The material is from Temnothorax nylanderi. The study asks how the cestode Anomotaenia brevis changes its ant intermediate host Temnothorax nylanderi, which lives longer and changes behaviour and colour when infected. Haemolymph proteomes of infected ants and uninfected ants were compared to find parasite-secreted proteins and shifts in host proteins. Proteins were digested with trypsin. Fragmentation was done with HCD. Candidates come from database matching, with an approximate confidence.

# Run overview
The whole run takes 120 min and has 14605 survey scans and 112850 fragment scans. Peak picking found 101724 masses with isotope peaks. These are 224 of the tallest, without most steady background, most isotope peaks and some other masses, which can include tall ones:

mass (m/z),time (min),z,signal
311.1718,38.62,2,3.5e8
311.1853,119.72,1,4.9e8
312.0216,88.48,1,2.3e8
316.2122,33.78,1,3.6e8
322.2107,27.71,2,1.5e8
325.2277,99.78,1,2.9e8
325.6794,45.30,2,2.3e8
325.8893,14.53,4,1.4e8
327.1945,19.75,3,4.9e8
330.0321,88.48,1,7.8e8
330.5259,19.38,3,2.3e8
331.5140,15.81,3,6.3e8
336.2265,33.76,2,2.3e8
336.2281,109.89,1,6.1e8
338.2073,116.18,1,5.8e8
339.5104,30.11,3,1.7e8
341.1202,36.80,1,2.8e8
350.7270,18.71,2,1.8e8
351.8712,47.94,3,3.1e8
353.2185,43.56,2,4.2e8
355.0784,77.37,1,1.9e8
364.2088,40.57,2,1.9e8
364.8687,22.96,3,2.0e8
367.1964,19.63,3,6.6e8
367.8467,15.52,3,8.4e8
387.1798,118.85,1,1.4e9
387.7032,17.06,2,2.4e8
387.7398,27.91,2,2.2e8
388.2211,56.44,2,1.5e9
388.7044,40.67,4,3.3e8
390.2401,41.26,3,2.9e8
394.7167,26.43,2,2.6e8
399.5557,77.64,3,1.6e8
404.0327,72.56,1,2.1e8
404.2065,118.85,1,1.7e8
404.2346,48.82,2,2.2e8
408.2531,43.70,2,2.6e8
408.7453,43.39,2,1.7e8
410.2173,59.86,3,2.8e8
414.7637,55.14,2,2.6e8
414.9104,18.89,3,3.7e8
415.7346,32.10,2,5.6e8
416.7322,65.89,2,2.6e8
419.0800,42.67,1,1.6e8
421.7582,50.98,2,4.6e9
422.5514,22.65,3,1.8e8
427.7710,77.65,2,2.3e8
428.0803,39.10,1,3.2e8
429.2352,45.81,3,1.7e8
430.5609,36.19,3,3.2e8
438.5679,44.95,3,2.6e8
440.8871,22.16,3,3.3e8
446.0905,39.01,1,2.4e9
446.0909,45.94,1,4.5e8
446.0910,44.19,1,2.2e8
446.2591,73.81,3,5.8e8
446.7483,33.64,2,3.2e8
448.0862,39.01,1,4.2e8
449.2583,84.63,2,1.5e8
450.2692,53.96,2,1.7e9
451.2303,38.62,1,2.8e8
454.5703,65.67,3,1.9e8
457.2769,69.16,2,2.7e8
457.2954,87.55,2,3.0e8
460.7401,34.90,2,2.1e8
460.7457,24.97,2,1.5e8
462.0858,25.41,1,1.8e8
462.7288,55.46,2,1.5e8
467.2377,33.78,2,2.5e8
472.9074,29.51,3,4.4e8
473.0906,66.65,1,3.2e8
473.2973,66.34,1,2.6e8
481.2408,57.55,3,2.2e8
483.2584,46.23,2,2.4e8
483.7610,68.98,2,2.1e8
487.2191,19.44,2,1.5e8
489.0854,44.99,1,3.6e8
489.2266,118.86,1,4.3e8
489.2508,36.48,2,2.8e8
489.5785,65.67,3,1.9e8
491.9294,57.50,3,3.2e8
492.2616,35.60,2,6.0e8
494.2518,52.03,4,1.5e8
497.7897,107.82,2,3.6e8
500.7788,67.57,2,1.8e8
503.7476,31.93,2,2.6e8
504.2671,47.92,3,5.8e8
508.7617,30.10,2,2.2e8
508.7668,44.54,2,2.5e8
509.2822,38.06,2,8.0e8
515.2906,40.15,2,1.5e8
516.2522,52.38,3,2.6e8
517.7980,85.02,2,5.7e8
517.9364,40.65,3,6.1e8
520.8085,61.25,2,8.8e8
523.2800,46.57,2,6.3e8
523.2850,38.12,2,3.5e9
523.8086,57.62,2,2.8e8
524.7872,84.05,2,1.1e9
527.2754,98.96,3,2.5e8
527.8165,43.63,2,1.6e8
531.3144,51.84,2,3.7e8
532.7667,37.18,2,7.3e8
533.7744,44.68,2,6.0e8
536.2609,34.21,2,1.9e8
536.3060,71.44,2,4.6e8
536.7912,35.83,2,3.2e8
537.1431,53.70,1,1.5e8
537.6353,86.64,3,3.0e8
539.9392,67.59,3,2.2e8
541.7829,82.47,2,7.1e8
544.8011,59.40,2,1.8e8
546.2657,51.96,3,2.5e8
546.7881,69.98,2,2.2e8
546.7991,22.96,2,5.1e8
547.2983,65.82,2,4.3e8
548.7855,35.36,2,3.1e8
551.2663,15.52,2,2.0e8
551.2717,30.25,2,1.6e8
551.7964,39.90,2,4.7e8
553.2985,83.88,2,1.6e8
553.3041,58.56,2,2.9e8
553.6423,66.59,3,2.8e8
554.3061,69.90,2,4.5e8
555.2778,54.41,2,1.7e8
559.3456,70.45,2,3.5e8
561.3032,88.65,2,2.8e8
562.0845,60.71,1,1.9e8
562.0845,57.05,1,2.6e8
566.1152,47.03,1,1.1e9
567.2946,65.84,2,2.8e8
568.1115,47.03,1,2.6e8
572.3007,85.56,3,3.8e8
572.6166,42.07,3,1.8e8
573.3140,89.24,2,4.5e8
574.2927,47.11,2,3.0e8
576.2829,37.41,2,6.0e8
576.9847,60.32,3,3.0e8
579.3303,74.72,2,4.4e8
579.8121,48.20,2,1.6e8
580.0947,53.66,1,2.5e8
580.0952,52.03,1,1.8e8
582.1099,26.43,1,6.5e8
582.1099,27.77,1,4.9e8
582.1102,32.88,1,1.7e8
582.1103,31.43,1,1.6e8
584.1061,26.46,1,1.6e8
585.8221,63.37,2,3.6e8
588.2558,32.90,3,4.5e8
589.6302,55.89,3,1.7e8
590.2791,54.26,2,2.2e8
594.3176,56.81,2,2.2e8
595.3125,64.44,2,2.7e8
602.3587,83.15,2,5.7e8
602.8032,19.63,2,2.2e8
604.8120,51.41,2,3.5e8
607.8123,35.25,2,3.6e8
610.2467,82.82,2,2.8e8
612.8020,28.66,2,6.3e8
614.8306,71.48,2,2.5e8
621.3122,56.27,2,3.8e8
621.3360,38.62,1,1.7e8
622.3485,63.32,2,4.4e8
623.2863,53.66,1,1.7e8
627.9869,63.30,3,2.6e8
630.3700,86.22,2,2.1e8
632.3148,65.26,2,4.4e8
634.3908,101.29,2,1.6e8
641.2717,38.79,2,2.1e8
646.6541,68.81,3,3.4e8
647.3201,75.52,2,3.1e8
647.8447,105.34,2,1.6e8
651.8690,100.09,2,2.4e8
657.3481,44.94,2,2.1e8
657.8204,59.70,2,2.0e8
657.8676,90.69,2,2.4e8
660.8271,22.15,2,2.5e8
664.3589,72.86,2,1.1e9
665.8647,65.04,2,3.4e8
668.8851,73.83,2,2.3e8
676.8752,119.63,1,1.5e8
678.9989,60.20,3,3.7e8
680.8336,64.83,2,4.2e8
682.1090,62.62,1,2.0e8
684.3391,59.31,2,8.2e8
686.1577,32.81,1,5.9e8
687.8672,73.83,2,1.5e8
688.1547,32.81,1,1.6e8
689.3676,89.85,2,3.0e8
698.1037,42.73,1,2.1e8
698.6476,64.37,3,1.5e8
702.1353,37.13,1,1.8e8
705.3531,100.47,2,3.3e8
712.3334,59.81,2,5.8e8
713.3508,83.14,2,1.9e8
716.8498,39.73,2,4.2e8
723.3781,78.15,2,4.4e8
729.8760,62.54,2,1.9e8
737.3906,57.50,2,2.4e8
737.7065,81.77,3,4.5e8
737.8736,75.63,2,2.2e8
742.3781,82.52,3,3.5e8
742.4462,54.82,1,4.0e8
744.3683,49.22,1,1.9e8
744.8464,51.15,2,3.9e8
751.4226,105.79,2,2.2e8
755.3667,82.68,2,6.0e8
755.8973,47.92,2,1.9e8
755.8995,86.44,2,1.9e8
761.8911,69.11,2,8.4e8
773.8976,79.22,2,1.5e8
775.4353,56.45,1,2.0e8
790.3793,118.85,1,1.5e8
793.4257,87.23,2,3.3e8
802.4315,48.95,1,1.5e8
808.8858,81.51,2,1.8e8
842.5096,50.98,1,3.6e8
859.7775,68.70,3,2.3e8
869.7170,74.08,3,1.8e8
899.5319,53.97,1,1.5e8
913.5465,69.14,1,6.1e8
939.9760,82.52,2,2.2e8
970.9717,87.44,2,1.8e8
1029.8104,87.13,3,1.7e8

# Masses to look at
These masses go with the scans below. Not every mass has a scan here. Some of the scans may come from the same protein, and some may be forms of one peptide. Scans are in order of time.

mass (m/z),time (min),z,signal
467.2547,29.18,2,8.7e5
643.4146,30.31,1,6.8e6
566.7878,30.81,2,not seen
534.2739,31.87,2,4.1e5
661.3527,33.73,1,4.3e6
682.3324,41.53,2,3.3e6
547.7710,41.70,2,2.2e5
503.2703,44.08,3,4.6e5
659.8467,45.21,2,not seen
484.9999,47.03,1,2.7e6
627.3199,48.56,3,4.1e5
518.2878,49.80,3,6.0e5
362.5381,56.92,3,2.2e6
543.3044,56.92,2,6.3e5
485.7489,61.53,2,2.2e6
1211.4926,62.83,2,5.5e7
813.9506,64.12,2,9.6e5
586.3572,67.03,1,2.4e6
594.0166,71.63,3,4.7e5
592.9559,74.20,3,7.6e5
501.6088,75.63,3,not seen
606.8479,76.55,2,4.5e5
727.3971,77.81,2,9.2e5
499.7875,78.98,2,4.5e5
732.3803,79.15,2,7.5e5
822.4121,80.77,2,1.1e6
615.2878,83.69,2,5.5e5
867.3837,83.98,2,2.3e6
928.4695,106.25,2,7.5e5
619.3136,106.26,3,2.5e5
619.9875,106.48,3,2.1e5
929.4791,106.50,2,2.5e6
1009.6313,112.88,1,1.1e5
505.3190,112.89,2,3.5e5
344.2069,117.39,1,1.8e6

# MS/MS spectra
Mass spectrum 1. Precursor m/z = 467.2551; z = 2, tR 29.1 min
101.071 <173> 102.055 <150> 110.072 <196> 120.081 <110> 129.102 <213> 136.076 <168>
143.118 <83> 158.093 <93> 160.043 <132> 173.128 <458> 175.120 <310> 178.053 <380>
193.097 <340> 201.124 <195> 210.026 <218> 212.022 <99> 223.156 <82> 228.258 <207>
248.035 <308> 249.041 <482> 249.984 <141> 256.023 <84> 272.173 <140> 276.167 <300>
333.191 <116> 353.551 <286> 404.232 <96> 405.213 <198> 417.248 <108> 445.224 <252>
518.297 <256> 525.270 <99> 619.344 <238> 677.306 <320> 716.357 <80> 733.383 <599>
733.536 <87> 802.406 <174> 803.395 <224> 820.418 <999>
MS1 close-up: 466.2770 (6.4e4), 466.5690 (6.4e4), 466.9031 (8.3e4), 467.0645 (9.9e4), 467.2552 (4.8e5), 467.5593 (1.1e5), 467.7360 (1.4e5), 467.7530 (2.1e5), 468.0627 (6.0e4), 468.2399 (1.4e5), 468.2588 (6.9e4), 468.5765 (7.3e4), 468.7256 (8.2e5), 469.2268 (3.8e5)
Top candidate: ISNTLETR [very strong, 99%]
From: V-type proton ATPase subunit E (LOC112465720, A0A6J1R4T0, Temnothorax curvispinosus)
Assigned peaks:
| m/z | ion |
|---|---|
| 102.055 | imm(E) |
| 158.093 | y1-NH3 |
| 173.128 | a2 |
| 175.120 | y1 |
| 201.124 | b2 |
| 276.167 | y2 |
| 405.213 | y3 |
| 518.297 | y4 |
| 619.344 | y5 |
| 716.357 | y6-NH3 |
| 733.383 | y6 |
| 802.406 | y7-H2O |
| 803.395 | y7-NH3 |
| 820.418 | y7 |

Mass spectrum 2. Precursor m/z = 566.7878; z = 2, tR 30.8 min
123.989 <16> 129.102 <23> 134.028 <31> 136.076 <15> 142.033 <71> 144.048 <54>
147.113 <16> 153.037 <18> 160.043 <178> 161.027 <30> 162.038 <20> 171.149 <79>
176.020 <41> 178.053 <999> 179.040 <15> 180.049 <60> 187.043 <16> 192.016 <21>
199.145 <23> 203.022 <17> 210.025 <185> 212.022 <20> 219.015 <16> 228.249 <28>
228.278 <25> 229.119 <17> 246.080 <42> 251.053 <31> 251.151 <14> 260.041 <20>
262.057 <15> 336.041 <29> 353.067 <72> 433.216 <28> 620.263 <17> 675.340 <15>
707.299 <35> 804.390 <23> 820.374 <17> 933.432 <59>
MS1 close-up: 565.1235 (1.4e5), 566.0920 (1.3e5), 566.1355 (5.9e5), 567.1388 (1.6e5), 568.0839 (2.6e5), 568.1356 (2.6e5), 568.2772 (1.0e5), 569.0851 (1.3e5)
Top candidate: VVEEEINGSR isolated at M+1 [moderate, 75%]
From: Uncharacterized protein LOC112452721 isoform X1 (LOC112452721, A0A6J1PGZ8, Temnothorax curvispinosus), if the peptide is right
Assigned peaks:
| m/z | ion |
|---|---|
| 171.149 | a2 |
| 199.145 | b2 |
| 433.216 | y4 |
| 675.340 | y6 |
| 804.390 | y7 |
| 933.432 | y8 |

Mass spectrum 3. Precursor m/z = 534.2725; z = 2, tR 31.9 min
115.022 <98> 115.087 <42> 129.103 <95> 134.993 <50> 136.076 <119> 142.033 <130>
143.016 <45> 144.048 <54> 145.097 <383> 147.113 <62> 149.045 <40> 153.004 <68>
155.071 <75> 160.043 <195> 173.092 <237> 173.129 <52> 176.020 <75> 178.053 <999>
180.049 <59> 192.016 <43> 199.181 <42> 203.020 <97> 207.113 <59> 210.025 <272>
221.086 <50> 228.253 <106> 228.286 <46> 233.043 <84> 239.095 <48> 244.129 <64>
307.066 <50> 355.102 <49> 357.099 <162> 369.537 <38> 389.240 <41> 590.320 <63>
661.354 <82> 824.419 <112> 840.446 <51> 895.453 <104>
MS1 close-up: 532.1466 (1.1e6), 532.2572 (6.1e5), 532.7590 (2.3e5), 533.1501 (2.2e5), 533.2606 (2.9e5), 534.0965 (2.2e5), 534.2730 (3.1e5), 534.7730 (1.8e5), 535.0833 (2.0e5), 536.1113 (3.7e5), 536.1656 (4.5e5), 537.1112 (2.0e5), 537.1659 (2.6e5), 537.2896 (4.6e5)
Top candidate: TAAYANSIEK [very strong, 99%]
From: glutamate dehydrogenase [NAD(P)(+)] (LOC112462108, A0A6J1QNF3, Temnothorax curvispinosus)
Assigned peaks:
| m/z | ion |
|---|---|
| 129.103 | y1-H2O |
| 136.076 | imm(Y) |
| 145.097 | a2 |
| 147.113 | y1 |
| 173.092 | b2 |
| 244.129 | b3 |
| 389.240 | y3 |
| 590.320 | y5 |
| 661.354 | y6 |
| 824.419 | y7 |
| 895.453 | y8 |

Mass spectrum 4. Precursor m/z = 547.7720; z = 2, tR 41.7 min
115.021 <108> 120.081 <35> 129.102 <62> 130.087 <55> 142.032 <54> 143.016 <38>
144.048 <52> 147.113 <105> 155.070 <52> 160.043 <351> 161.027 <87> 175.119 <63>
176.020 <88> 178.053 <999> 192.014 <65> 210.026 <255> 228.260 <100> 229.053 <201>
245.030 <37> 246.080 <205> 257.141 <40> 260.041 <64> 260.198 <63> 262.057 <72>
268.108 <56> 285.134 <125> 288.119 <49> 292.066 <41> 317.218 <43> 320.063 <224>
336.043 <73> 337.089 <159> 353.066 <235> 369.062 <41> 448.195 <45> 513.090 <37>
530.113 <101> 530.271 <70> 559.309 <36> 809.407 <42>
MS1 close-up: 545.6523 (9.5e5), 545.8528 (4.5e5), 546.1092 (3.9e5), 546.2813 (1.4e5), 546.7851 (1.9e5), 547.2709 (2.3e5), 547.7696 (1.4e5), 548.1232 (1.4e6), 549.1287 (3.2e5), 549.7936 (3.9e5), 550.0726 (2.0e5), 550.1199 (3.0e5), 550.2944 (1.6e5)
Top candidate: FHYSPSDIK isolated at M+1 [moderate, 80%]
From: Nicotinate phosphoribosyltransferase (LOC112468521, A0A6J1REX4, Temnothorax curvispinosus), if the peptide is right
Assigned peaks:
| m/z | ion |
|---|---|
| 120.081 | imm(F) |
| 129.102 | y1-H2O |
| 130.087 | y1-NH3 |
| 147.113 | y1 |
| 257.141 | a2 |
| 260.198 | y2 |
| 285.134 | b2 |
| 448.195 | b3 |
| 559.309 | y5 |
| 809.407 | y7 |

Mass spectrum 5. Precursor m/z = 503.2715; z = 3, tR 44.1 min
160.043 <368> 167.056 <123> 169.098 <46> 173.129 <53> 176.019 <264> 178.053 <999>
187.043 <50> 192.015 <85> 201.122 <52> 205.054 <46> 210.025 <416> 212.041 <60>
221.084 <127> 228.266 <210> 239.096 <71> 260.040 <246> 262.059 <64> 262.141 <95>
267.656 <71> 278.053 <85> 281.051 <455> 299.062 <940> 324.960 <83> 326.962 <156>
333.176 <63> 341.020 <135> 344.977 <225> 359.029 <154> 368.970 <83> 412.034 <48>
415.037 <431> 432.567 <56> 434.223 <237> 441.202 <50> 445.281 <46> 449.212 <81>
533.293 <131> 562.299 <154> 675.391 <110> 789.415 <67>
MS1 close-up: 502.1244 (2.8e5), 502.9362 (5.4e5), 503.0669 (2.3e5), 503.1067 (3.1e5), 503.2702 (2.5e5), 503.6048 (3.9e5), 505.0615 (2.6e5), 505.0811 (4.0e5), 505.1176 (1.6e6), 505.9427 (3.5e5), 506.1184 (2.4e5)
Top candidate: YREIINNAVTADK isolated at M+1 [strong, 90%]
From: Programmed cell death 6-interacting protein (LOC112454708, A0A6J1PRS0, Temnothorax curvispinosus)
Assigned peaks:
| m/z | ion |
|---|---|
| 262.141 | y2 |
| 333.176 | y3 |
| 434.223 | y4 |
| 449.212 | b3 |
| 533.293 | y5 |
| 562.299 | b4 |
| 675.391 | b5 |
| 789.415 | b6 |

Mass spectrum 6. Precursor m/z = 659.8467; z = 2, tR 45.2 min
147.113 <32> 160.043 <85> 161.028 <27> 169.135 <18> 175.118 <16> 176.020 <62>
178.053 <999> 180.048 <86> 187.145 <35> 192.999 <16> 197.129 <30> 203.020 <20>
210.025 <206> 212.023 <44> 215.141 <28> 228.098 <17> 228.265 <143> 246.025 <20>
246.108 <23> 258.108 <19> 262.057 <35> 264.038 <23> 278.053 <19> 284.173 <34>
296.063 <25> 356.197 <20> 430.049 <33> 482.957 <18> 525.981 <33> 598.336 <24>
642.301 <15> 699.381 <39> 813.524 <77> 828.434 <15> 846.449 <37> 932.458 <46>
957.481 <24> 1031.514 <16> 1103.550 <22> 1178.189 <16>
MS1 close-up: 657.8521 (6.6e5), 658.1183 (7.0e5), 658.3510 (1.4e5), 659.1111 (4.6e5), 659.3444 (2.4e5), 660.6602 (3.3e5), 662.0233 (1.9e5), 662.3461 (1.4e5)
Top candidate: LTEQFTSNLHK isolated at M+1 [strong, 90%]
From: Programmed cell death 6-interacting protein (LOC112454708, A0A6J1PRS0, Temnothorax curvispinosus)
Assigned peaks:
| m/z | ion |
|---|---|
| 147.113 | y1 |
| 187.145 | a2 |
| 197.129 | b2-H2O |
| 215.141 | b2 |
| 284.173 | y2 |
| 598.336 | y5 |
| 699.381 | y6 |
| 828.434 | y7-H2O |
| 846.449 | y7 |
| 957.481 | y8-NH3 |
| 1103.550 | y9 |

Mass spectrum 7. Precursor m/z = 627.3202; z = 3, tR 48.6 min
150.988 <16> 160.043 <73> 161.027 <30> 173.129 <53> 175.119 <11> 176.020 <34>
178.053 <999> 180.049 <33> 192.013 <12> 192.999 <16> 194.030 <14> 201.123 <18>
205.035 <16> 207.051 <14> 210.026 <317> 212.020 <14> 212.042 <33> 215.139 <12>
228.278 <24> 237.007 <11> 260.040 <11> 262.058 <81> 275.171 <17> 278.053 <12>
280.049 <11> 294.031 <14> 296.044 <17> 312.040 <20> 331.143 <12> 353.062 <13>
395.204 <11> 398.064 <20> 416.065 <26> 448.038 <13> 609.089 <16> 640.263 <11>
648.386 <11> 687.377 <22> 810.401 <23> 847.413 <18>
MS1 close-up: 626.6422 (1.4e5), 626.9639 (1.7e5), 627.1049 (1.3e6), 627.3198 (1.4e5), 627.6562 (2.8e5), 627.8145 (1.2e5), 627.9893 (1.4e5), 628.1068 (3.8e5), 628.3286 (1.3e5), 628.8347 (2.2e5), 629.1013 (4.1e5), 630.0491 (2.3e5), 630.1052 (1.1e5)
Top candidate: [Carbamidomethyl]-EIVHLQAGQC[Carbamidomethyl]GNQIGAK [very weak, 10%] or [Carbamidomethyl]-EIVHIQAGQC[Carbamidomethyl]GNQIGAK [very weak, 10%] or EIVH[Carbamidomethyl]LQAGQC[Carbamidomethyl]GNQIGAK [very weak, 10%]
From: Tubulin beta-1 chain (DBV15_01595, A0A4S2KY82, Temnothorax longispinosus), if the peptide is right
Assigned peaks for the first candidate:
| m/z | ion |
|---|---|
| 201.123 | y2-NH3 |
| 275.171 | y3 |
| 687.377 | y7 |
| 847.413 | y8 |

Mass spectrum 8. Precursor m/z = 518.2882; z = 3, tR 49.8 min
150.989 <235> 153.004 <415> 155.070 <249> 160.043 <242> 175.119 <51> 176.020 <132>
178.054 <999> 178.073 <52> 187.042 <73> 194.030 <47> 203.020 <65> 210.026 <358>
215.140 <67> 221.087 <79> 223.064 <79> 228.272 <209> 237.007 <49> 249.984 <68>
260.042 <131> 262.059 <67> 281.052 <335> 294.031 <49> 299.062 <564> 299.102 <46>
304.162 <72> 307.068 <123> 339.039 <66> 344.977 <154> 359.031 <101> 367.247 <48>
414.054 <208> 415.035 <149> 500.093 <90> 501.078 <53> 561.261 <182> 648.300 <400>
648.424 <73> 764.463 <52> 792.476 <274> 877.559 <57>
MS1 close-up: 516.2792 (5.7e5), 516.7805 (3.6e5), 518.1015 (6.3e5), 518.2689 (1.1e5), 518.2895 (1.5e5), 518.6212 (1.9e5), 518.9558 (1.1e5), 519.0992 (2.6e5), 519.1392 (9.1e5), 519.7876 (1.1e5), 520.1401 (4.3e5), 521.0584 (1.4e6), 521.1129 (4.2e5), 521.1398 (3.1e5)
Top candidate: PLRPIASGISGAEER [very strong, 99%]
From: Uncharacterized protein LOC112452721 isoform X1 (LOC112452721, A0A6J1PGZ8, Temnothorax curvispinosus)
Assigned peaks:
| m/z | ion |
|---|---|
| 175.119 | y1 |
| 304.162 | y2 |
| 367.247 | b3 |
| 561.261 | y5 |
| 648.300 | y6 |
| 648.424 | b6 |
| 792.476 | b8 |

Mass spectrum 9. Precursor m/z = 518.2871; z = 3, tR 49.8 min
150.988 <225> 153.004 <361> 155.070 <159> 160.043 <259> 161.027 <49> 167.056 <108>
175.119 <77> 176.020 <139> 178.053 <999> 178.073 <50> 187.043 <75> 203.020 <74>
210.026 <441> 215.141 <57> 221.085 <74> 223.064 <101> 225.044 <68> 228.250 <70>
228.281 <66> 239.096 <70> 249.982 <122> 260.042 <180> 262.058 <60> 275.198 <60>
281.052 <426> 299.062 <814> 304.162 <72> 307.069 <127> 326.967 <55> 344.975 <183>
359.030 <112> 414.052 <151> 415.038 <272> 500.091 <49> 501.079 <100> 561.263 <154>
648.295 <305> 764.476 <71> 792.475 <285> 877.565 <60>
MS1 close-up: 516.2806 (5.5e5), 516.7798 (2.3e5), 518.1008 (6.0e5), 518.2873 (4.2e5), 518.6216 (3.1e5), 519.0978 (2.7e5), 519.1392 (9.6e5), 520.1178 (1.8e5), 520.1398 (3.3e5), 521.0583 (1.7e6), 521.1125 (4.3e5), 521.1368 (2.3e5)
Same precursor as scan 8 and at about the same time. Recurring here: that scan's b8, y1, y2, y5 and y6.
Top candidate: PLRPIASGISGAEER [strong, 85%]
From: Uncharacterized protein LOC112452721 isoform X1 (LOC112452721, A0A6J1PGZ8, Temnothorax curvispinosus)
Assigned peaks:
| m/z | ion |
|---|---|
| 175.119 | y1 |
| 304.162 | y2 |
| 561.263 | y5 |
| 648.295 | y6 |
| 764.476 | a8 |
| 792.475 | b8 |

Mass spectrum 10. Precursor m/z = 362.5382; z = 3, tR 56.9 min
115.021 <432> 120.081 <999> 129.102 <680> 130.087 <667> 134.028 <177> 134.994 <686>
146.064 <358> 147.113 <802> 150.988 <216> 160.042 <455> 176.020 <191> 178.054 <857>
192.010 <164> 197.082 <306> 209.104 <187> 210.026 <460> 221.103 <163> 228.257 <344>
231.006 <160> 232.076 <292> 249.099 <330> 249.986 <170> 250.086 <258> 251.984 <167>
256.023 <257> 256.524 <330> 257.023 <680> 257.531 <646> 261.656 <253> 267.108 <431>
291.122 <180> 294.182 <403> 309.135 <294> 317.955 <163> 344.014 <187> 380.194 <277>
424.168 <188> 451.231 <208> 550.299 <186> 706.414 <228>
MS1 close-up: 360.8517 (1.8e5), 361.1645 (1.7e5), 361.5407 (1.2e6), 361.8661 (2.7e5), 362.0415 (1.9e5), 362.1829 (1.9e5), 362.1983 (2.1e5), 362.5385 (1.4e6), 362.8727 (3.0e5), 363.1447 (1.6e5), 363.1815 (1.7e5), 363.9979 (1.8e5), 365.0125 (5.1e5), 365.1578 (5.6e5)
Top candidate: LEHAVELFK [very strong, 99%]
From: Programmed cell death 6-interacting protein (LOC112454708, A0A6J1PRS0, Temnothorax curvispinosus)
Assigned peaks:
| m/z | ion |
|---|---|
| 120.081 | imm(F) |
| 129.102 | y1-H2O |
| 130.087 | y1-NH3 |
| 147.113 | y1 |
| 294.182 | y2 |
| 380.194 | b3 |
| 451.231 | b4 |
| 550.299 | b5 |
| 706.414 | y6 |

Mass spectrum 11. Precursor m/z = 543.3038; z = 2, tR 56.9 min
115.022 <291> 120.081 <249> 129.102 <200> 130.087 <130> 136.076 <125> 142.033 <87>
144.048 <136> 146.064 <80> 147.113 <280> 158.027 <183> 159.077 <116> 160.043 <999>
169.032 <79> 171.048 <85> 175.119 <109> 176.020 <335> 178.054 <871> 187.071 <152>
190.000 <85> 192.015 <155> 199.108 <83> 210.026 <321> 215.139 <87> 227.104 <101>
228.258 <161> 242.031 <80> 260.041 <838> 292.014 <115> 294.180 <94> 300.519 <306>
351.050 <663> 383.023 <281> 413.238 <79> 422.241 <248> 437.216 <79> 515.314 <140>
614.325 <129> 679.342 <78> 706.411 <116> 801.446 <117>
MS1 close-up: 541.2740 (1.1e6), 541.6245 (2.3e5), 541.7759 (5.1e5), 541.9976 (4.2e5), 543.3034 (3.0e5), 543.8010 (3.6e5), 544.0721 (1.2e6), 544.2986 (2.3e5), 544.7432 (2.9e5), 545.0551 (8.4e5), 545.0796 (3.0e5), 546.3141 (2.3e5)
Same neutral mass as scan 10, in a different charge state and at about the same time. The peaks in common include that scan's y1, y2 and y6.
Top candidate: LEHAVELFK [very strong, 99%]
From: Programmed cell death 6-interacting protein (LOC112454708, A0A6J1PRS0, Temnothorax curvispinosus)
Assigned peaks:
| m/z | ion |
|---|---|
| 120.081 | imm(F) |
| 129.102 | y1-H2O |
| 130.087 | y1-NH3 |
| 147.113 | y1 |
| 215.139 | a2 |
| 294.180 | y2 |
| 413.238 | y7-H2O++ |
| 422.241 | y7++ |
| 679.342 | b6 |
| 706.411 | y6 |

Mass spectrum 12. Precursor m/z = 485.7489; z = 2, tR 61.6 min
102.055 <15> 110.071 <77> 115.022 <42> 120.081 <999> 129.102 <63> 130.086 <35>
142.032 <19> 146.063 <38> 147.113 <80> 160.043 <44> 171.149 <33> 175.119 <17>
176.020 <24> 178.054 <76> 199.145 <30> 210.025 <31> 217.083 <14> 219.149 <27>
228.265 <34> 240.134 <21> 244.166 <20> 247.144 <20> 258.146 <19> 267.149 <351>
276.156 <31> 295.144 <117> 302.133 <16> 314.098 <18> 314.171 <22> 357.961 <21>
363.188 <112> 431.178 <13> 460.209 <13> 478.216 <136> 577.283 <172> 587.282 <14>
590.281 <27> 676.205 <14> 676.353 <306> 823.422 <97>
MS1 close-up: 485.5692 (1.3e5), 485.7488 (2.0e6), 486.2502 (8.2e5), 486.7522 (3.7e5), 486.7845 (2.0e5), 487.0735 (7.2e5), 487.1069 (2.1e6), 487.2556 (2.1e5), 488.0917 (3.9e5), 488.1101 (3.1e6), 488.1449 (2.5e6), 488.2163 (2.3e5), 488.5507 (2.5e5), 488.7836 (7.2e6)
Top candidate: FFVVDSEK [very strong, 99%]
From: Carboxylic ester hydrolase (LOC112459466, A0A6J1QAJ5, Temnothorax curvispinosus)
Assigned peaks:
| m/z | ion |
|---|---|
| 102.055 | imm(E) |
| 120.081 | imm(F) |
| 129.102 | y1-H2O |
| 130.086 | y1-NH3 |
| 147.113 | y1 |
| 171.149 | internal VV-CO |
| 199.145 | internal VV |
| 217.083 | internal SE |
| 219.149 | internal FV-CO |
| 247.144 | internal FV |
| 258.146 | y2-H2O |
| 267.149 | a2 |
| 276.156 | y2 |
| 295.144 | b2 |
| 302.133 | internal VDS |
| 314.171 | internal VVD |
| 363.188 | y3 |
| 431.178 | internal VDSE |
| 460.209 | y4-H2O |
| 478.216 | y4 |
| 577.283 | y5 |
| 676.353 | y6 |
| 823.422 | y7 |

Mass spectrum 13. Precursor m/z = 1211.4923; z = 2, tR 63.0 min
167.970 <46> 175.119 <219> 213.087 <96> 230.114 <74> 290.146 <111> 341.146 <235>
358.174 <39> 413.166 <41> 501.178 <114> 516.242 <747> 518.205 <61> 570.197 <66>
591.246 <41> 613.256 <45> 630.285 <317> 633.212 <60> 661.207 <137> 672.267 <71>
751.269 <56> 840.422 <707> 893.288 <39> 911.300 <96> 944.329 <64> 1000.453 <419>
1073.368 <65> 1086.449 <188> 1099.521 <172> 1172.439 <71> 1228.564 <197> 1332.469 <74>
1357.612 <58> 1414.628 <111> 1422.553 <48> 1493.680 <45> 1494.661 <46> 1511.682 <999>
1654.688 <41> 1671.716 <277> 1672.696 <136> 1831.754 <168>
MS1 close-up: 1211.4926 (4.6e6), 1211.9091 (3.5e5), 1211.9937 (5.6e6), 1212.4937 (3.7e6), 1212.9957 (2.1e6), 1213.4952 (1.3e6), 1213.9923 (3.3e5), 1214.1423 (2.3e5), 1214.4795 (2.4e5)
Top candidate: unassigned

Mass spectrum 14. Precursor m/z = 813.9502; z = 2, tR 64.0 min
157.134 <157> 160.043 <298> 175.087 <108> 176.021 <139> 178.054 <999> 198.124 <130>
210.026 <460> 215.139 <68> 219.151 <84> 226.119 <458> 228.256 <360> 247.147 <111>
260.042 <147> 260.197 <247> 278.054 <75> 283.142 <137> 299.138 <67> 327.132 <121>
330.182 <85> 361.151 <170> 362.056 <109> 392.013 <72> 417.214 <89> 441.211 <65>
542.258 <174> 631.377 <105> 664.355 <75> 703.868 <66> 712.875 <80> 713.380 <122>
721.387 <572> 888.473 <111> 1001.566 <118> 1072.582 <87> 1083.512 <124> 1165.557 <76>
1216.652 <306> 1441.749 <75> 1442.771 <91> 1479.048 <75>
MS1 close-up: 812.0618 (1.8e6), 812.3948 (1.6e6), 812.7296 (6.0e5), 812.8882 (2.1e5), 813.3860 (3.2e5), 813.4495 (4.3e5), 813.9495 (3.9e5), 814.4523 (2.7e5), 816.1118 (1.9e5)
Top candidate: AIPQGSALQESNAVIK isolated at M+1 [strong, 90%]
From: Programmed cell death 6-interacting protein (LOC112454708, A0A6J1PRS0, Temnothorax curvispinosus)
Assigned peaks:
| m/z | ion |
|---|---|
| 157.134 | a2 |
| 260.197 | y2 |
| 283.142 | internal PQG |
| 441.211 | internal PQGSA |
| 631.377 | y6 |
| 664.355 | y13-NH3++ |
| 712.875 | y14-NH3++ |
| 713.380 | y14-NH3++ M+1 |
| 721.387 | y14++ |
| 888.473 | y8 |
| 1001.566 | y9 |
| 1072.582 | y10 |
| 1216.652 | y12 |
| 1441.749 | y14 |

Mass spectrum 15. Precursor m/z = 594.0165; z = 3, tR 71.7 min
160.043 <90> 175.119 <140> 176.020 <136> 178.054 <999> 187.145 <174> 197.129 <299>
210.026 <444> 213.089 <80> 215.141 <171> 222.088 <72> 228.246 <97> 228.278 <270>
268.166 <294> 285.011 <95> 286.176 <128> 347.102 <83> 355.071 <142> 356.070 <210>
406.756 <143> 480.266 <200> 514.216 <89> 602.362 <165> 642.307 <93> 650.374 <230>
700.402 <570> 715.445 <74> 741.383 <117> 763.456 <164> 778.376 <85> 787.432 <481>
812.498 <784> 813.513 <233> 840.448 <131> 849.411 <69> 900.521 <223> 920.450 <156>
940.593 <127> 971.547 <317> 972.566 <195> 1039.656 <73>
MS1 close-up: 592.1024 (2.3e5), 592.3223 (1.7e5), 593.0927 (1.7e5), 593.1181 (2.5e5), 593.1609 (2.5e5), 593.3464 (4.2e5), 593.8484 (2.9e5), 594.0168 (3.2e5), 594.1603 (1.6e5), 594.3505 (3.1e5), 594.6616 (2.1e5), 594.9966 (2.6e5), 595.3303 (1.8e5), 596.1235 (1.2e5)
Top candidate: KPSDVDVVKPLTNVIR [strong, 90%]
From: Programmed cell death 6-interacting protein (LOC112454708, A0A6J1PRS0, Temnothorax curvispinosus)
Assigned peaks:
| m/z | ion |
|---|---|
| 175.119 | y1 |
| 406.756 | y7++ |
| 514.216 | internal PSDVD |
| 602.362 | y5 |
| 642.307 | b6 |
| 715.445 | y6 |
| 741.383 | b7 |
| 812.498 | y7 |
| 840.448 | b8 |
| 940.593 | y8 |
| 1039.656 | y9 |
Likely co-fragmented peptide: LTALSPEVISR [z=2] - b2 215.141, b3 286.176, y6 700.402, y7 787.432, y9 971.547

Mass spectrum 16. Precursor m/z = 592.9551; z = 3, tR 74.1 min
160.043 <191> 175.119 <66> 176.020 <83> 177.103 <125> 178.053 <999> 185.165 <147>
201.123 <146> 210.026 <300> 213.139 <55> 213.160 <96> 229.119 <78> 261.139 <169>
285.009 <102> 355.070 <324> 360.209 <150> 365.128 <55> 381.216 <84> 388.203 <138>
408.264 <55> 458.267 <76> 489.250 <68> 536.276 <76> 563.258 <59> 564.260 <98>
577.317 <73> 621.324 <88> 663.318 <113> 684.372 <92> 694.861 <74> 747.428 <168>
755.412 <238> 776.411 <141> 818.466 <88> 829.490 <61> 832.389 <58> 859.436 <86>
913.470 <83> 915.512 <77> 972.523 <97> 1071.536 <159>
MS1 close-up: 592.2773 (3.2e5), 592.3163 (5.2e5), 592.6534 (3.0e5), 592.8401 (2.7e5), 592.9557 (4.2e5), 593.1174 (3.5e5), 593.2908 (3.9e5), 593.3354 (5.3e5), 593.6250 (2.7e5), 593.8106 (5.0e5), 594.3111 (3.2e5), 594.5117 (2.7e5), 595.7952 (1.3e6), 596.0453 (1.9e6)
Top candidate: IDC[Carbamidomethyl]FGIGTHLVTC[Carbamidomethyl]QR [very strong, 99%]
From: Nicotinate phosphoribosyltransferase (LOC112468521, A0A6J1REX4, Temnothorax curvispinosus)
Assigned peaks:
| m/z | ion |
|---|---|
| 175.119 | y1 |
| 201.123 | a2 |
| 229.119 | b2 |
| 365.128 | internal C[Carbamidomethyl]FG |
| 536.276 | y9++ |
| 564.260 | y4 |
| 621.324 | y11++ |
| 663.318 | y5 |
| 694.861 | y12++ |
| 776.411 | y6 |
| 832.389 | y14++ |
| 913.470 | y7 |
| 1071.536 | y9 |

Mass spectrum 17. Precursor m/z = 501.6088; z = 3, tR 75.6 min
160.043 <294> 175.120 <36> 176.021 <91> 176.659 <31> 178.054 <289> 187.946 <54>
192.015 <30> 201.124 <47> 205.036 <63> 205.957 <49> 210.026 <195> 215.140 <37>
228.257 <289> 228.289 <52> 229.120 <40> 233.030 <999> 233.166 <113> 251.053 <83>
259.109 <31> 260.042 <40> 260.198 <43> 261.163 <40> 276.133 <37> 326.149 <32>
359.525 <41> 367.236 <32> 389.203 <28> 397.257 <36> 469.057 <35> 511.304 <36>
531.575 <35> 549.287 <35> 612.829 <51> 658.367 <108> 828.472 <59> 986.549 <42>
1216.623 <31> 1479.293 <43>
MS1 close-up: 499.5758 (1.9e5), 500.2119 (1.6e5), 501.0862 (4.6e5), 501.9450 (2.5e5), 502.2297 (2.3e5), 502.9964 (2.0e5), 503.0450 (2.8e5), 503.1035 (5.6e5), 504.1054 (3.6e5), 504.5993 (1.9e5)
Top candidate: LFQQSAGIFNHLK [very strong, 99%]
From: Programmed cell death 6-interacting protein (LOC112454708, A0A6J1PRS0, Temnothorax curvispinosus)
Assigned peaks:
| m/z | ion |
|---|---|
| 233.166 | a2 |
| 260.198 | y2 |
| 261.163 | b2 |
| 397.257 | y3 |
| 511.304 | y4 |
| 549.287 | y10-NH3++ |
| 612.829 | y11-H2O++ |
| 658.367 | y5 |
| 828.472 | y7 |
| 986.549 | y9 |

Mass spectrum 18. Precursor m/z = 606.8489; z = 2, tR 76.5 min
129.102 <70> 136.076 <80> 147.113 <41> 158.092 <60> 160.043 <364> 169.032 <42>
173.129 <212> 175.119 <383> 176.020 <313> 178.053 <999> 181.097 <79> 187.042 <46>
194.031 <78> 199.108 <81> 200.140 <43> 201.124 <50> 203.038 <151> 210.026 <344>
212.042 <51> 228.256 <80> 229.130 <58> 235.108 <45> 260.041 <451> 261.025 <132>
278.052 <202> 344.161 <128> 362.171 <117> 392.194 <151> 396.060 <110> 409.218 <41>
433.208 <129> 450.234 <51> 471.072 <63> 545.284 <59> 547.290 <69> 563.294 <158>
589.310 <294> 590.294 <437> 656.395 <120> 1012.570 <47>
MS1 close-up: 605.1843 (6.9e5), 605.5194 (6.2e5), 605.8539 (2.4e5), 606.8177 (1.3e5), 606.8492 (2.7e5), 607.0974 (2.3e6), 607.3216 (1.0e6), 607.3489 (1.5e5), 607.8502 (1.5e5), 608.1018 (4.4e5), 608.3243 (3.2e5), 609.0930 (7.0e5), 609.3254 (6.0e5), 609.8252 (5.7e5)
Top candidate: TVNLEPEIGIK [very weak, 35%]
From: Uncharacterized protein LOC112452721 isoform X1 (LOC112452721, A0A6J1PGZ8, Temnothorax curvispinosus), if the peptide is right
Assigned peaks:
| m/z | ion |
|---|---|
| 129.102 | y1-H2O |
| 147.113 | y1 |
| 173.129 | a2 |
| 201.124 | b2 |
| 656.395 | y6 |
| 1012.570 | y9 |

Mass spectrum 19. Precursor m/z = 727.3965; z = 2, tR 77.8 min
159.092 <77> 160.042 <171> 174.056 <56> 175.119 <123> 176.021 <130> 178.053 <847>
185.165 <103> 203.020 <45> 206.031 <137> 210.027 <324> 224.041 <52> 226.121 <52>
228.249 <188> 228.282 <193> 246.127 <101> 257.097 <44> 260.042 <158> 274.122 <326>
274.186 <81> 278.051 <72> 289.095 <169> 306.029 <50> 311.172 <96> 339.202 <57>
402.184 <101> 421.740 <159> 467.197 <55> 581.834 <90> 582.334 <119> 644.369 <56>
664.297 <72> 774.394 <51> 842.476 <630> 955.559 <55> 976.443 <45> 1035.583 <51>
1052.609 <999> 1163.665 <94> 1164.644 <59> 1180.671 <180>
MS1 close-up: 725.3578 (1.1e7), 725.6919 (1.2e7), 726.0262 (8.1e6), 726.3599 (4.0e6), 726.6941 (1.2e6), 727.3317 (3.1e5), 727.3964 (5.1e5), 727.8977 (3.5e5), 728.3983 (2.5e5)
Top candidate: LC[Carbamidomethyl]QPLPTLQEVR [very strong, 99%]
From: Nicotinate phosphoribosyltransferase (LOC112468521, A0A6J1REX4, Temnothorax curvispinosus)
Assigned peaks:
| m/z | ion |
|---|---|
| 175.119 | y1 |
| 226.121 | internal QP |
| 246.127 | a2 |
| 274.122 | b2 |
| 274.186 | y2 |
| 289.095 | internal C[Carbamidomethyl]Q |
| 339.202 | internal QPL |
| 402.184 | b3 |
| 421.740 | y7++ |
| 581.834 | y10-H2O++ |
| 582.334 | y10-H2O++ M+1 |
| 644.369 | y5 |
| 842.476 | y7 |
| 955.559 | y8 |
| 1035.583 | y9-NH3 |
| 1052.609 | y9 |
| 1180.671 | y10 |

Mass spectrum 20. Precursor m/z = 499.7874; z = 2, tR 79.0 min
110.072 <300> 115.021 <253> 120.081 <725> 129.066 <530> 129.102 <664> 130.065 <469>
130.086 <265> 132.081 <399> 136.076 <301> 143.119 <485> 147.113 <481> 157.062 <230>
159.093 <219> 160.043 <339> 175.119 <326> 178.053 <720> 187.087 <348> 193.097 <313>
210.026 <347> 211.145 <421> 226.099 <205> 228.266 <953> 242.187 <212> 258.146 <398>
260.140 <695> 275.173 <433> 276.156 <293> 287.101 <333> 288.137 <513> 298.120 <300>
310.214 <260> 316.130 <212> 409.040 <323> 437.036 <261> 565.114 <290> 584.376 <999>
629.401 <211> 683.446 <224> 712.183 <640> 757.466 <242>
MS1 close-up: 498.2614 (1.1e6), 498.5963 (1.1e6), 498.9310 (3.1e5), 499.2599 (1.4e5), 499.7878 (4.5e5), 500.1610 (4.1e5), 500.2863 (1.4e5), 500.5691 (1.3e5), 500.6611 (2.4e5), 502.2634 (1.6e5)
Top candidate: EWVPLVAGK [very strong, 99%]
From: Programmed cell death 6-interacting protein (LOC112454708, A0A6J1PRS0, Temnothorax curvispinosus)
Assigned peaks:
| m/z | ion |
|---|---|
| 129.102 | y1-H2O |
| 130.086 | y1-NH3 |
| 147.113 | y1 |
| 159.093 | imm(W) |
| 258.146 | y3-NH3 |
| 275.173 | y3 |
| 288.137 | a2 |
| 298.120 | b2-H2O |
| 310.214 | internal VPL |
| 316.130 | b2 |
| 584.376 | y6 |
| 683.446 | y7 |

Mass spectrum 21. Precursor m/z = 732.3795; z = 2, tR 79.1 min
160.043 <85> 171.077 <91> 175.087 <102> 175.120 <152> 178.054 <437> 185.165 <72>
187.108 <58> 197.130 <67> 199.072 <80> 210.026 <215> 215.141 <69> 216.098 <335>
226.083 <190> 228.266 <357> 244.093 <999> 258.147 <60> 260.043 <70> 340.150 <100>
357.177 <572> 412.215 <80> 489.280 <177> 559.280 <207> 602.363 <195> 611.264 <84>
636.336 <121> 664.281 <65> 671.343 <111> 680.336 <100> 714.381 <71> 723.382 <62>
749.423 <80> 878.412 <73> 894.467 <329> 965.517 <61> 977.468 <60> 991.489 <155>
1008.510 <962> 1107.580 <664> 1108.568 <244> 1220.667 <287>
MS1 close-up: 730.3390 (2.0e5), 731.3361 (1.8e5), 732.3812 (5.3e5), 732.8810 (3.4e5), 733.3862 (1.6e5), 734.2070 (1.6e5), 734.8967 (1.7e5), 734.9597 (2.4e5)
Top candidate: NELVNYEISNLR [very strong, 99%]
From: Programmed cell death 6-interacting protein (LOC112454708, A0A6J1PRS0, Temnothorax curvispinosus)
Assigned peaks:
| m/z | ion |
|---|---|
| 175.120 | y1 |
| 216.098 | a2 |
| 226.083 | b2-H2O |
| 244.093 | b2 |
| 340.150 | b3-NH3 |
| 357.177 | b3 |
| 489.280 | y4 |
| 602.363 | y5 |
| 714.381 | y6-NH3 |
| 723.382 | precursor-H2O++ |
| 894.467 | y7 |
| 991.489 | y8-NH3 |
| 1008.510 | y8 |
| 1107.580 | y9 |
| 1220.667 | y10 |

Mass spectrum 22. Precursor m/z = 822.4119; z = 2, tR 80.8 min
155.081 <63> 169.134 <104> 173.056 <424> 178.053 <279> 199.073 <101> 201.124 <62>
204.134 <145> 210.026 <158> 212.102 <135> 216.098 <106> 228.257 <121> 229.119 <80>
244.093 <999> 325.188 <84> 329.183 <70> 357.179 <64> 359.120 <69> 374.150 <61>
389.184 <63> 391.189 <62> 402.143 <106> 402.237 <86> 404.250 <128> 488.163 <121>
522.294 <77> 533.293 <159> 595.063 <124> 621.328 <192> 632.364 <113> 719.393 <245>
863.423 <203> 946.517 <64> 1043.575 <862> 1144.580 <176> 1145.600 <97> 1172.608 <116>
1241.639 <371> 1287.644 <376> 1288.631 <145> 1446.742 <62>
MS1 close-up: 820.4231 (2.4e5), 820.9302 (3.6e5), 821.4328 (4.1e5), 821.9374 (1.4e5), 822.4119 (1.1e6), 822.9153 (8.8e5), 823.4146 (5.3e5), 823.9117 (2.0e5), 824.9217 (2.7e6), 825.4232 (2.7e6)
Top candidate: DGAIDEPNISVESLGK [very strong, 99%]
From: Programmed cell death 6-interacting protein (LOC112454708, A0A6J1PRS0, Temnothorax curvispinosus)
Assigned peaks:
| m/z | ion |
|---|---|
| 173.056 | b2 |
| 201.124 | internal IS |
| 204.134 | y2 |
| 212.102 | internal PN |
| 216.098 | a3 |
| 229.119 | internal ID |
| 244.093 | b3 |
| 325.188 | internal PNI |
| 329.183 | a4 |
| 357.179 | b4 |
| 404.250 | y4 |
| 522.294 | y10++ |
| 533.293 | y5 |
| 632.364 | y6 |
| 719.393 | y7 |
| 946.517 | y9 |
| 1043.575 | y10 |
| 1172.608 | y11 |
| 1287.644 | y12 |

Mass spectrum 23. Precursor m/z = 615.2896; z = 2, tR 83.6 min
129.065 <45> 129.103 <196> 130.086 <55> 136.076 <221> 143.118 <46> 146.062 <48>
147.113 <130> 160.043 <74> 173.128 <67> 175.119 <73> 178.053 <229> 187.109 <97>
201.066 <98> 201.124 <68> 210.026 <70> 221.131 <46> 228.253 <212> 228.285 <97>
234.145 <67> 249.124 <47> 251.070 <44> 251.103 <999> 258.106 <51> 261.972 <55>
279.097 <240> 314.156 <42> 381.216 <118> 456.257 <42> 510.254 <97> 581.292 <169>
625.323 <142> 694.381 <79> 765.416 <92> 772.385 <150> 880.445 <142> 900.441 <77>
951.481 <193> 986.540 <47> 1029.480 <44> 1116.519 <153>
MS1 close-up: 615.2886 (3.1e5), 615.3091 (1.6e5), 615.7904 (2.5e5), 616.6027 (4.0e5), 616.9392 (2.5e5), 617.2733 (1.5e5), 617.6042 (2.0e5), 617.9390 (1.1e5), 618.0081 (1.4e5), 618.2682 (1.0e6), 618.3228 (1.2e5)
Top candidate: DYADAIAEFSK [very strong, 99%]
From: Programmed cell death 6-interacting protein (LOC112454708, A0A6J1PRS0, Temnothorax curvispinosus)
Assigned peaks:
| m/z | ion |
|---|---|
| 129.103 | y1-H2O |
| 130.086 | y1-NH3 |
| 136.076 | imm(Y) |
| 147.113 | y1 |
| 234.145 | y2 |
| 251.103 | a2 |
| 279.097 | b2 |
| 381.216 | y3 |
| 510.254 | y4 |
| 581.292 | y5 |
| 694.381 | y6 |
| 765.416 | y7 |
| 880.445 | y8 |
| 951.481 | y9 |

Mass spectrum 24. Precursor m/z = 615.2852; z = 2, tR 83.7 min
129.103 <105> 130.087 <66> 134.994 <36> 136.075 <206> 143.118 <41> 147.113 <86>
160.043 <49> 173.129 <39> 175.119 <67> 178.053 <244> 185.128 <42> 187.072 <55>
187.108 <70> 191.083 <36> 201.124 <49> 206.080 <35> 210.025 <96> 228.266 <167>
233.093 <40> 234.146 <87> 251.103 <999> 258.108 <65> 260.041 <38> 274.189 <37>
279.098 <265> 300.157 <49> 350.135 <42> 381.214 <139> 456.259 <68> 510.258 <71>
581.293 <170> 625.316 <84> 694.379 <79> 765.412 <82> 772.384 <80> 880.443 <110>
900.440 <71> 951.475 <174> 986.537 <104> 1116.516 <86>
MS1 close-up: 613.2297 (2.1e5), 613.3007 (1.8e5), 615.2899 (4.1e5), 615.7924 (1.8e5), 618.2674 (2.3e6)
Same precursor as scan 23 and at about the same time. Recurring here: scan 23's y2, y3, y4, y5, y6, y7, y8 and y9.
Top candidate: DYADAIAEFSK [strong, 90%]
From: Programmed cell death 6-interacting protein (LOC112454708, A0A6J1PRS0, Temnothorax curvispinosus)
Assigned peaks:
| m/z | ion |
|---|---|
| 129.103 | y1-H2O |
| 130.087 | y1-NH3 |
| 136.075 | imm(Y) |
| 147.113 | y1 |
| 185.128 | internal AI |
| 187.072 | internal AD |
| 234.146 | y2 |
| 251.103 | a2 |
| 258.108 | internal ADA |
| 279.098 | b2 |
| 300.157 | internal DAI |
| 350.135 | b3 |
| 381.214 | y3 |
| 510.258 | y4 |
| 581.293 | y5 |
| 694.379 | y6 |
| 765.412 | y7 |
| 880.443 | y8 |
| 951.475 | y9 |

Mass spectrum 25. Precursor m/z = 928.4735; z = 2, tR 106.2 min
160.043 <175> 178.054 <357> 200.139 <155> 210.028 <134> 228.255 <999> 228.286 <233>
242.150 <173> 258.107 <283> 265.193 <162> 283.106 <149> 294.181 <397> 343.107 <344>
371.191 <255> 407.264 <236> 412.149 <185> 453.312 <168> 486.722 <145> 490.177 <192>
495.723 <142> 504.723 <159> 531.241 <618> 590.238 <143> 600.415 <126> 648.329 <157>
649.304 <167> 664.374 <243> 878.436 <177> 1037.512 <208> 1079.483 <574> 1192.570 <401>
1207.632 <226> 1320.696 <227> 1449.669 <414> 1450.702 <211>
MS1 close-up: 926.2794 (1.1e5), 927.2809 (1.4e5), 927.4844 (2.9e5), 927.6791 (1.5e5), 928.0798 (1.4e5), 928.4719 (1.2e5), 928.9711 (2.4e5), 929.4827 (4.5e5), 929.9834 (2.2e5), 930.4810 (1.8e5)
Top candidate: M[Oxidation]SAT[Dehydrated]FIGNSTAIQELFK [very weak, 15%] or M[Oxidation]S[Dehydrated]ATFIGNSTAIQELFK [very weak, 10%]
From: Tubulin beta-1 chain (DBV15_01595, A0A4S2KY82, Temnothorax longispinosus), if the peptide is right
Assigned peaks for the first candidate:
| m/z | ion |
|---|---|
| 294.181 | y2 |
| 371.191 | internal IQE |
| 407.264 | y3 |
| 649.304 | b6 |
| 664.374 | y5 |
| 1079.483 | b11 |
| 1192.570 | b12 |
| 1207.632 | y11 |
| 1320.696 | y12 |
| 1449.669 | b14 |

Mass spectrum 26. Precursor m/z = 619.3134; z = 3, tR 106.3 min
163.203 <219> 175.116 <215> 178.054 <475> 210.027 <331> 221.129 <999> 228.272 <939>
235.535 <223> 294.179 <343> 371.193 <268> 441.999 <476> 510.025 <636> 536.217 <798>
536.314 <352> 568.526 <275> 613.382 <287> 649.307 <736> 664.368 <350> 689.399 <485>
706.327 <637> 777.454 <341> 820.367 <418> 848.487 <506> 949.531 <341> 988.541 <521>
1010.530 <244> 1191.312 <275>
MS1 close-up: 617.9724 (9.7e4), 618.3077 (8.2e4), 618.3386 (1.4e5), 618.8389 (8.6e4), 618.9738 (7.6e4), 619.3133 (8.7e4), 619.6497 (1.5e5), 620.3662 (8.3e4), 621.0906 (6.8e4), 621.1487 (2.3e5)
Top candidate: M[Oxidation]SAT[Dehydrated]FIGNSTAIQELFK [very weak, 35%] or M[Oxidation]S[Dehydrated]ATFIGNSTAIQELFK [very weak, 35%] or M[Oxidation]SATFIGNS[Dehydrated]TAIQELFK [very weak, 15%]
From: Tubulin beta-1 chain (DBV15_01595, A0A4S2KY82, Temnothorax longispinosus)
Assigned peaks for the first candidate:
| m/z | ion |
|---|---|
| 294.179 | y2 |
| 371.193 | internal IQE |
| 536.217 | b5 |
| 536.314 | y4 |
| 649.307 | b6 |
| 664.368 | y5 |
| 706.327 | b7 |
| 777.454 | y6 |
| 820.367 | b8 |
| 848.487 | y7 |
| 949.531 | y8 |

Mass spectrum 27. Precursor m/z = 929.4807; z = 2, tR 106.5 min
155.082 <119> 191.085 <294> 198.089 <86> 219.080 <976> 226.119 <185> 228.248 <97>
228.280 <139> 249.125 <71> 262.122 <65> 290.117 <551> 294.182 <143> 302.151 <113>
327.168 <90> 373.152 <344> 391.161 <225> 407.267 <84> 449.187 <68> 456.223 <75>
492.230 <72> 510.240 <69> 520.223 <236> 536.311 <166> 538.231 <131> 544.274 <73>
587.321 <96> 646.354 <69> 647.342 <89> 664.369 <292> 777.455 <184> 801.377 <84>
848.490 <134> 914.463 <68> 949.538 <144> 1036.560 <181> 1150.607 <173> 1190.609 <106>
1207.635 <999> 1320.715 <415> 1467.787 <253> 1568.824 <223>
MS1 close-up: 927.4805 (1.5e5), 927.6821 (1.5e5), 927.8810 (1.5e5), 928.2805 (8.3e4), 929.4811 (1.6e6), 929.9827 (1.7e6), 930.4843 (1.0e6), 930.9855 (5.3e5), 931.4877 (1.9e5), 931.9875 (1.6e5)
Top candidate: MSATFIGNSTAIQELFK [very strong, 99%]
From: Tubulin beta-1 chain (DBV15_01595, A0A4S2KY82, Temnothorax longispinosus)
Assigned peaks:
| m/z | ion |
|---|---|
| 191.085 | a2 |
| 219.080 | b2 |
| 249.125 | internal TF |
| 262.122 | a3 |
| 290.117 | b3 |
| 294.182 | y2 |
| 373.152 | b4-H2O |
| 391.161 | b4 |
| 407.267 | y3 |
| 510.240 | a5 |
| 520.223 | b5-H2O |
| 536.311 | y4 |
| 538.231 | b5 |
| 646.354 | y5-H2O |
| 647.342 | y5-NH3 |
| 664.369 | y5 |
| 777.455 | y6 |
| 848.490 | y7 |
| 949.538 | y8 |
| 1036.560 | y9 |
| 1150.607 | y10 |
| 1190.609 | y11-NH3 |
| 1207.635 | y11 |
| 1320.715 | y12 |
| 1467.787 | y13 |
| 1568.824 | y14 |

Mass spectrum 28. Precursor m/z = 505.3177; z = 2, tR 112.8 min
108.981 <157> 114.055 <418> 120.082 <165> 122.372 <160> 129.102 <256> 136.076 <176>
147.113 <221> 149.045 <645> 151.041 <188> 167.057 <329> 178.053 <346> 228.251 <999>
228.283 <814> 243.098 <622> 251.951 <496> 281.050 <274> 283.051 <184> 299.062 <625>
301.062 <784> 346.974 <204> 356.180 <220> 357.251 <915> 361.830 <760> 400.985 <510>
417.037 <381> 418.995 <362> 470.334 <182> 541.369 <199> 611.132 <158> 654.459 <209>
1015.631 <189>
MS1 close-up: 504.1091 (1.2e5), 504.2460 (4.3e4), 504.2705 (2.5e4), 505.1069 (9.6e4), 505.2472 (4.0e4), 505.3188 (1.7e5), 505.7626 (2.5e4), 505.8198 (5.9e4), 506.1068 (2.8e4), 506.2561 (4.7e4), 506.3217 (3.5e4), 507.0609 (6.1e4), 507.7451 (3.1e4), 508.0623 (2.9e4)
Top candidate: [Acetyl]-AELIAIPLK [very strong, 99%]
From: Programmed cell death 6-interacting protein (LOC112454708, A0A6J1PRS0, Temnothorax curvispinosus)
Assigned peaks:
| m/z | ion |
|---|---|
| 114.055 | b1 |
| 129.102 | y1-H2O |
| 147.113 | y1 |
| 243.098 | b2 |
| 356.180 | b3 |
| 357.251 | y3 |
| 470.334 | y4 |
| 541.369 | y5 |
| 654.459 | y6 |

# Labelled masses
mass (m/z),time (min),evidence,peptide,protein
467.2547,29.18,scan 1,ISNTLETR,V-type proton ATPase subunit E (A0A6J1R4T0)
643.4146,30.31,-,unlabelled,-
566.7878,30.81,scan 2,VVEEEINGSR isolated at M+1 (uncertain),"Uncharacterized protein LOC112452721 isoform X1 (A0A6J1PGZ8), if the peptide is right"
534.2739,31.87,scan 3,TAAYANSIEK,glutamate dehydrogenase [NAD(P)(+)] (A0A6J1QNF3)
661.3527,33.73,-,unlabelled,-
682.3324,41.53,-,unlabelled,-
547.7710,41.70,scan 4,FHYSPSDIK isolated at M+1 (uncertain),"Nicotinate phosphoribosyltransferase (A0A6J1REX4), if the peptide is right"
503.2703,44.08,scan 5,YREIINNAVTADK isolated at M+1,Programmed cell death 6-interacting protein (A0A6J1PRS0)
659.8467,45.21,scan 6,LTEQFTSNLHK isolated at M+1,Programmed cell death 6-interacting protein (A0A6J1PRS0)
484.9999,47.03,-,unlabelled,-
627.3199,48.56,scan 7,[Carbamidomethyl]-EIVHLQAGQC[Carbamidomethyl]GNQIGAK (only a guess),"Tubulin beta-1 chain (A0A4S2KY82), if the peptide is right"
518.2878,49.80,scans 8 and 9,PLRPIASGISGAEER,Uncharacterized protein LOC112452721 isoform X1 (A0A6J1PGZ8)
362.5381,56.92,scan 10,LEHAVELFK,Programmed cell death 6-interacting protein (A0A6J1PRS0)
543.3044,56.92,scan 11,LEHAVELFK,Programmed cell death 6-interacting protein (A0A6J1PRS0)
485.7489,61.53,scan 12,FFVVDSEK,Carboxylic ester hydrolase (A0A6J1QAJ5)
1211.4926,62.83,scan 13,unlabelled,-
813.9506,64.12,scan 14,AIPQGSALQESNAVIK isolated at M+1,Programmed cell death 6-interacting protein (A0A6J1PRS0)
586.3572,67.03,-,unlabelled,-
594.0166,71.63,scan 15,KPSDVDVVKPLTNVIR,Programmed cell death 6-interacting protein (A0A6J1PRS0)
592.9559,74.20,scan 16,IDC[Carbamidomethyl]FGIGTHLVTC[Carbamidomethyl]QR,Nicotinate phosphoribosyltransferase (A0A6J1REX4)
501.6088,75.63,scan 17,LFQQSAGIFNHLK,Programmed cell death 6-interacting protein (A0A6J1PRS0)
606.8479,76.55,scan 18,TVNLEPEIGIK (only a guess),"Uncharacterized protein LOC112452721 isoform X1 (A0A6J1PGZ8), if the peptide is right"
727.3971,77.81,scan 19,LC[Carbamidomethyl]QPLPTLQEVR,Nicotinate phosphoribosyltransferase (A0A6J1REX4)
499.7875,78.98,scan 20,EWVPLVAGK,Programmed cell death 6-interacting protein (A0A6J1PRS0)
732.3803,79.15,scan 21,NELVNYEISNLR,Programmed cell death 6-interacting protein (A0A6J1PRS0)
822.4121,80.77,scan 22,DGAIDEPNISVESLGK,Programmed cell death 6-interacting protein (A0A6J1PRS0)
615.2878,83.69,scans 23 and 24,DYADAIAEFSK,Programmed cell death 6-interacting protein (A0A6J1PRS0)
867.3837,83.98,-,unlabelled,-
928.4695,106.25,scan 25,M[Oxidation]SAT[Dehydrated]FIGNSTAIQELFK (only a guess),"Tubulin beta-1 chain (A0A4S2KY82), if the peptide is right"
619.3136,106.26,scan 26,M[Oxidation]SAT[Dehydrated]FIGNSTAIQELFK (site uncertain),Tubulin beta-1 chain (A0A4S2KY82)
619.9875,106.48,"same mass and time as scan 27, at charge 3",MSATFIGNSTAIQELFK,Tubulin beta-1 chain (A0A4S2KY82)
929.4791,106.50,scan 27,MSATFIGNSTAIQELFK,Tubulin beta-1 chain (A0A4S2KY82)
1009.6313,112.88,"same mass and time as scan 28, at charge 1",[Acetyl]-AELIAIPLK,Programmed cell death 6-interacting protein (A0A6J1PRS0)
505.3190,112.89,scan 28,[Acetyl]-AELIAIPLK,Programmed cell death 6-interacting protein (A0A6J1PRS0)
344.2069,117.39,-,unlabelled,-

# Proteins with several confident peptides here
- Scans 5, 6, 10, 11, 14, 15, 17, 20, 21, 22, 23, 24 and 28: 11 peptides of Programmed cell death 6-interacting protein (LOC112454708, A0A6J1PRS0, Temnothorax curvispinosus). These scans cover residues 2-26, 35-45, 146-158, 237-245, 274-282, 372-383, 481-504, 530-545 and 585-600 of its 822 residues.
- Scans 16 and 19: 2 peptides of Nicotinate phosphoribosyltransferase (LOC112468521, A0A6J1REX4, Temnothorax curvispinosus). These scans cover residues 510-524 and 621-632 of its 681 residues. Scan 4 may belong here too.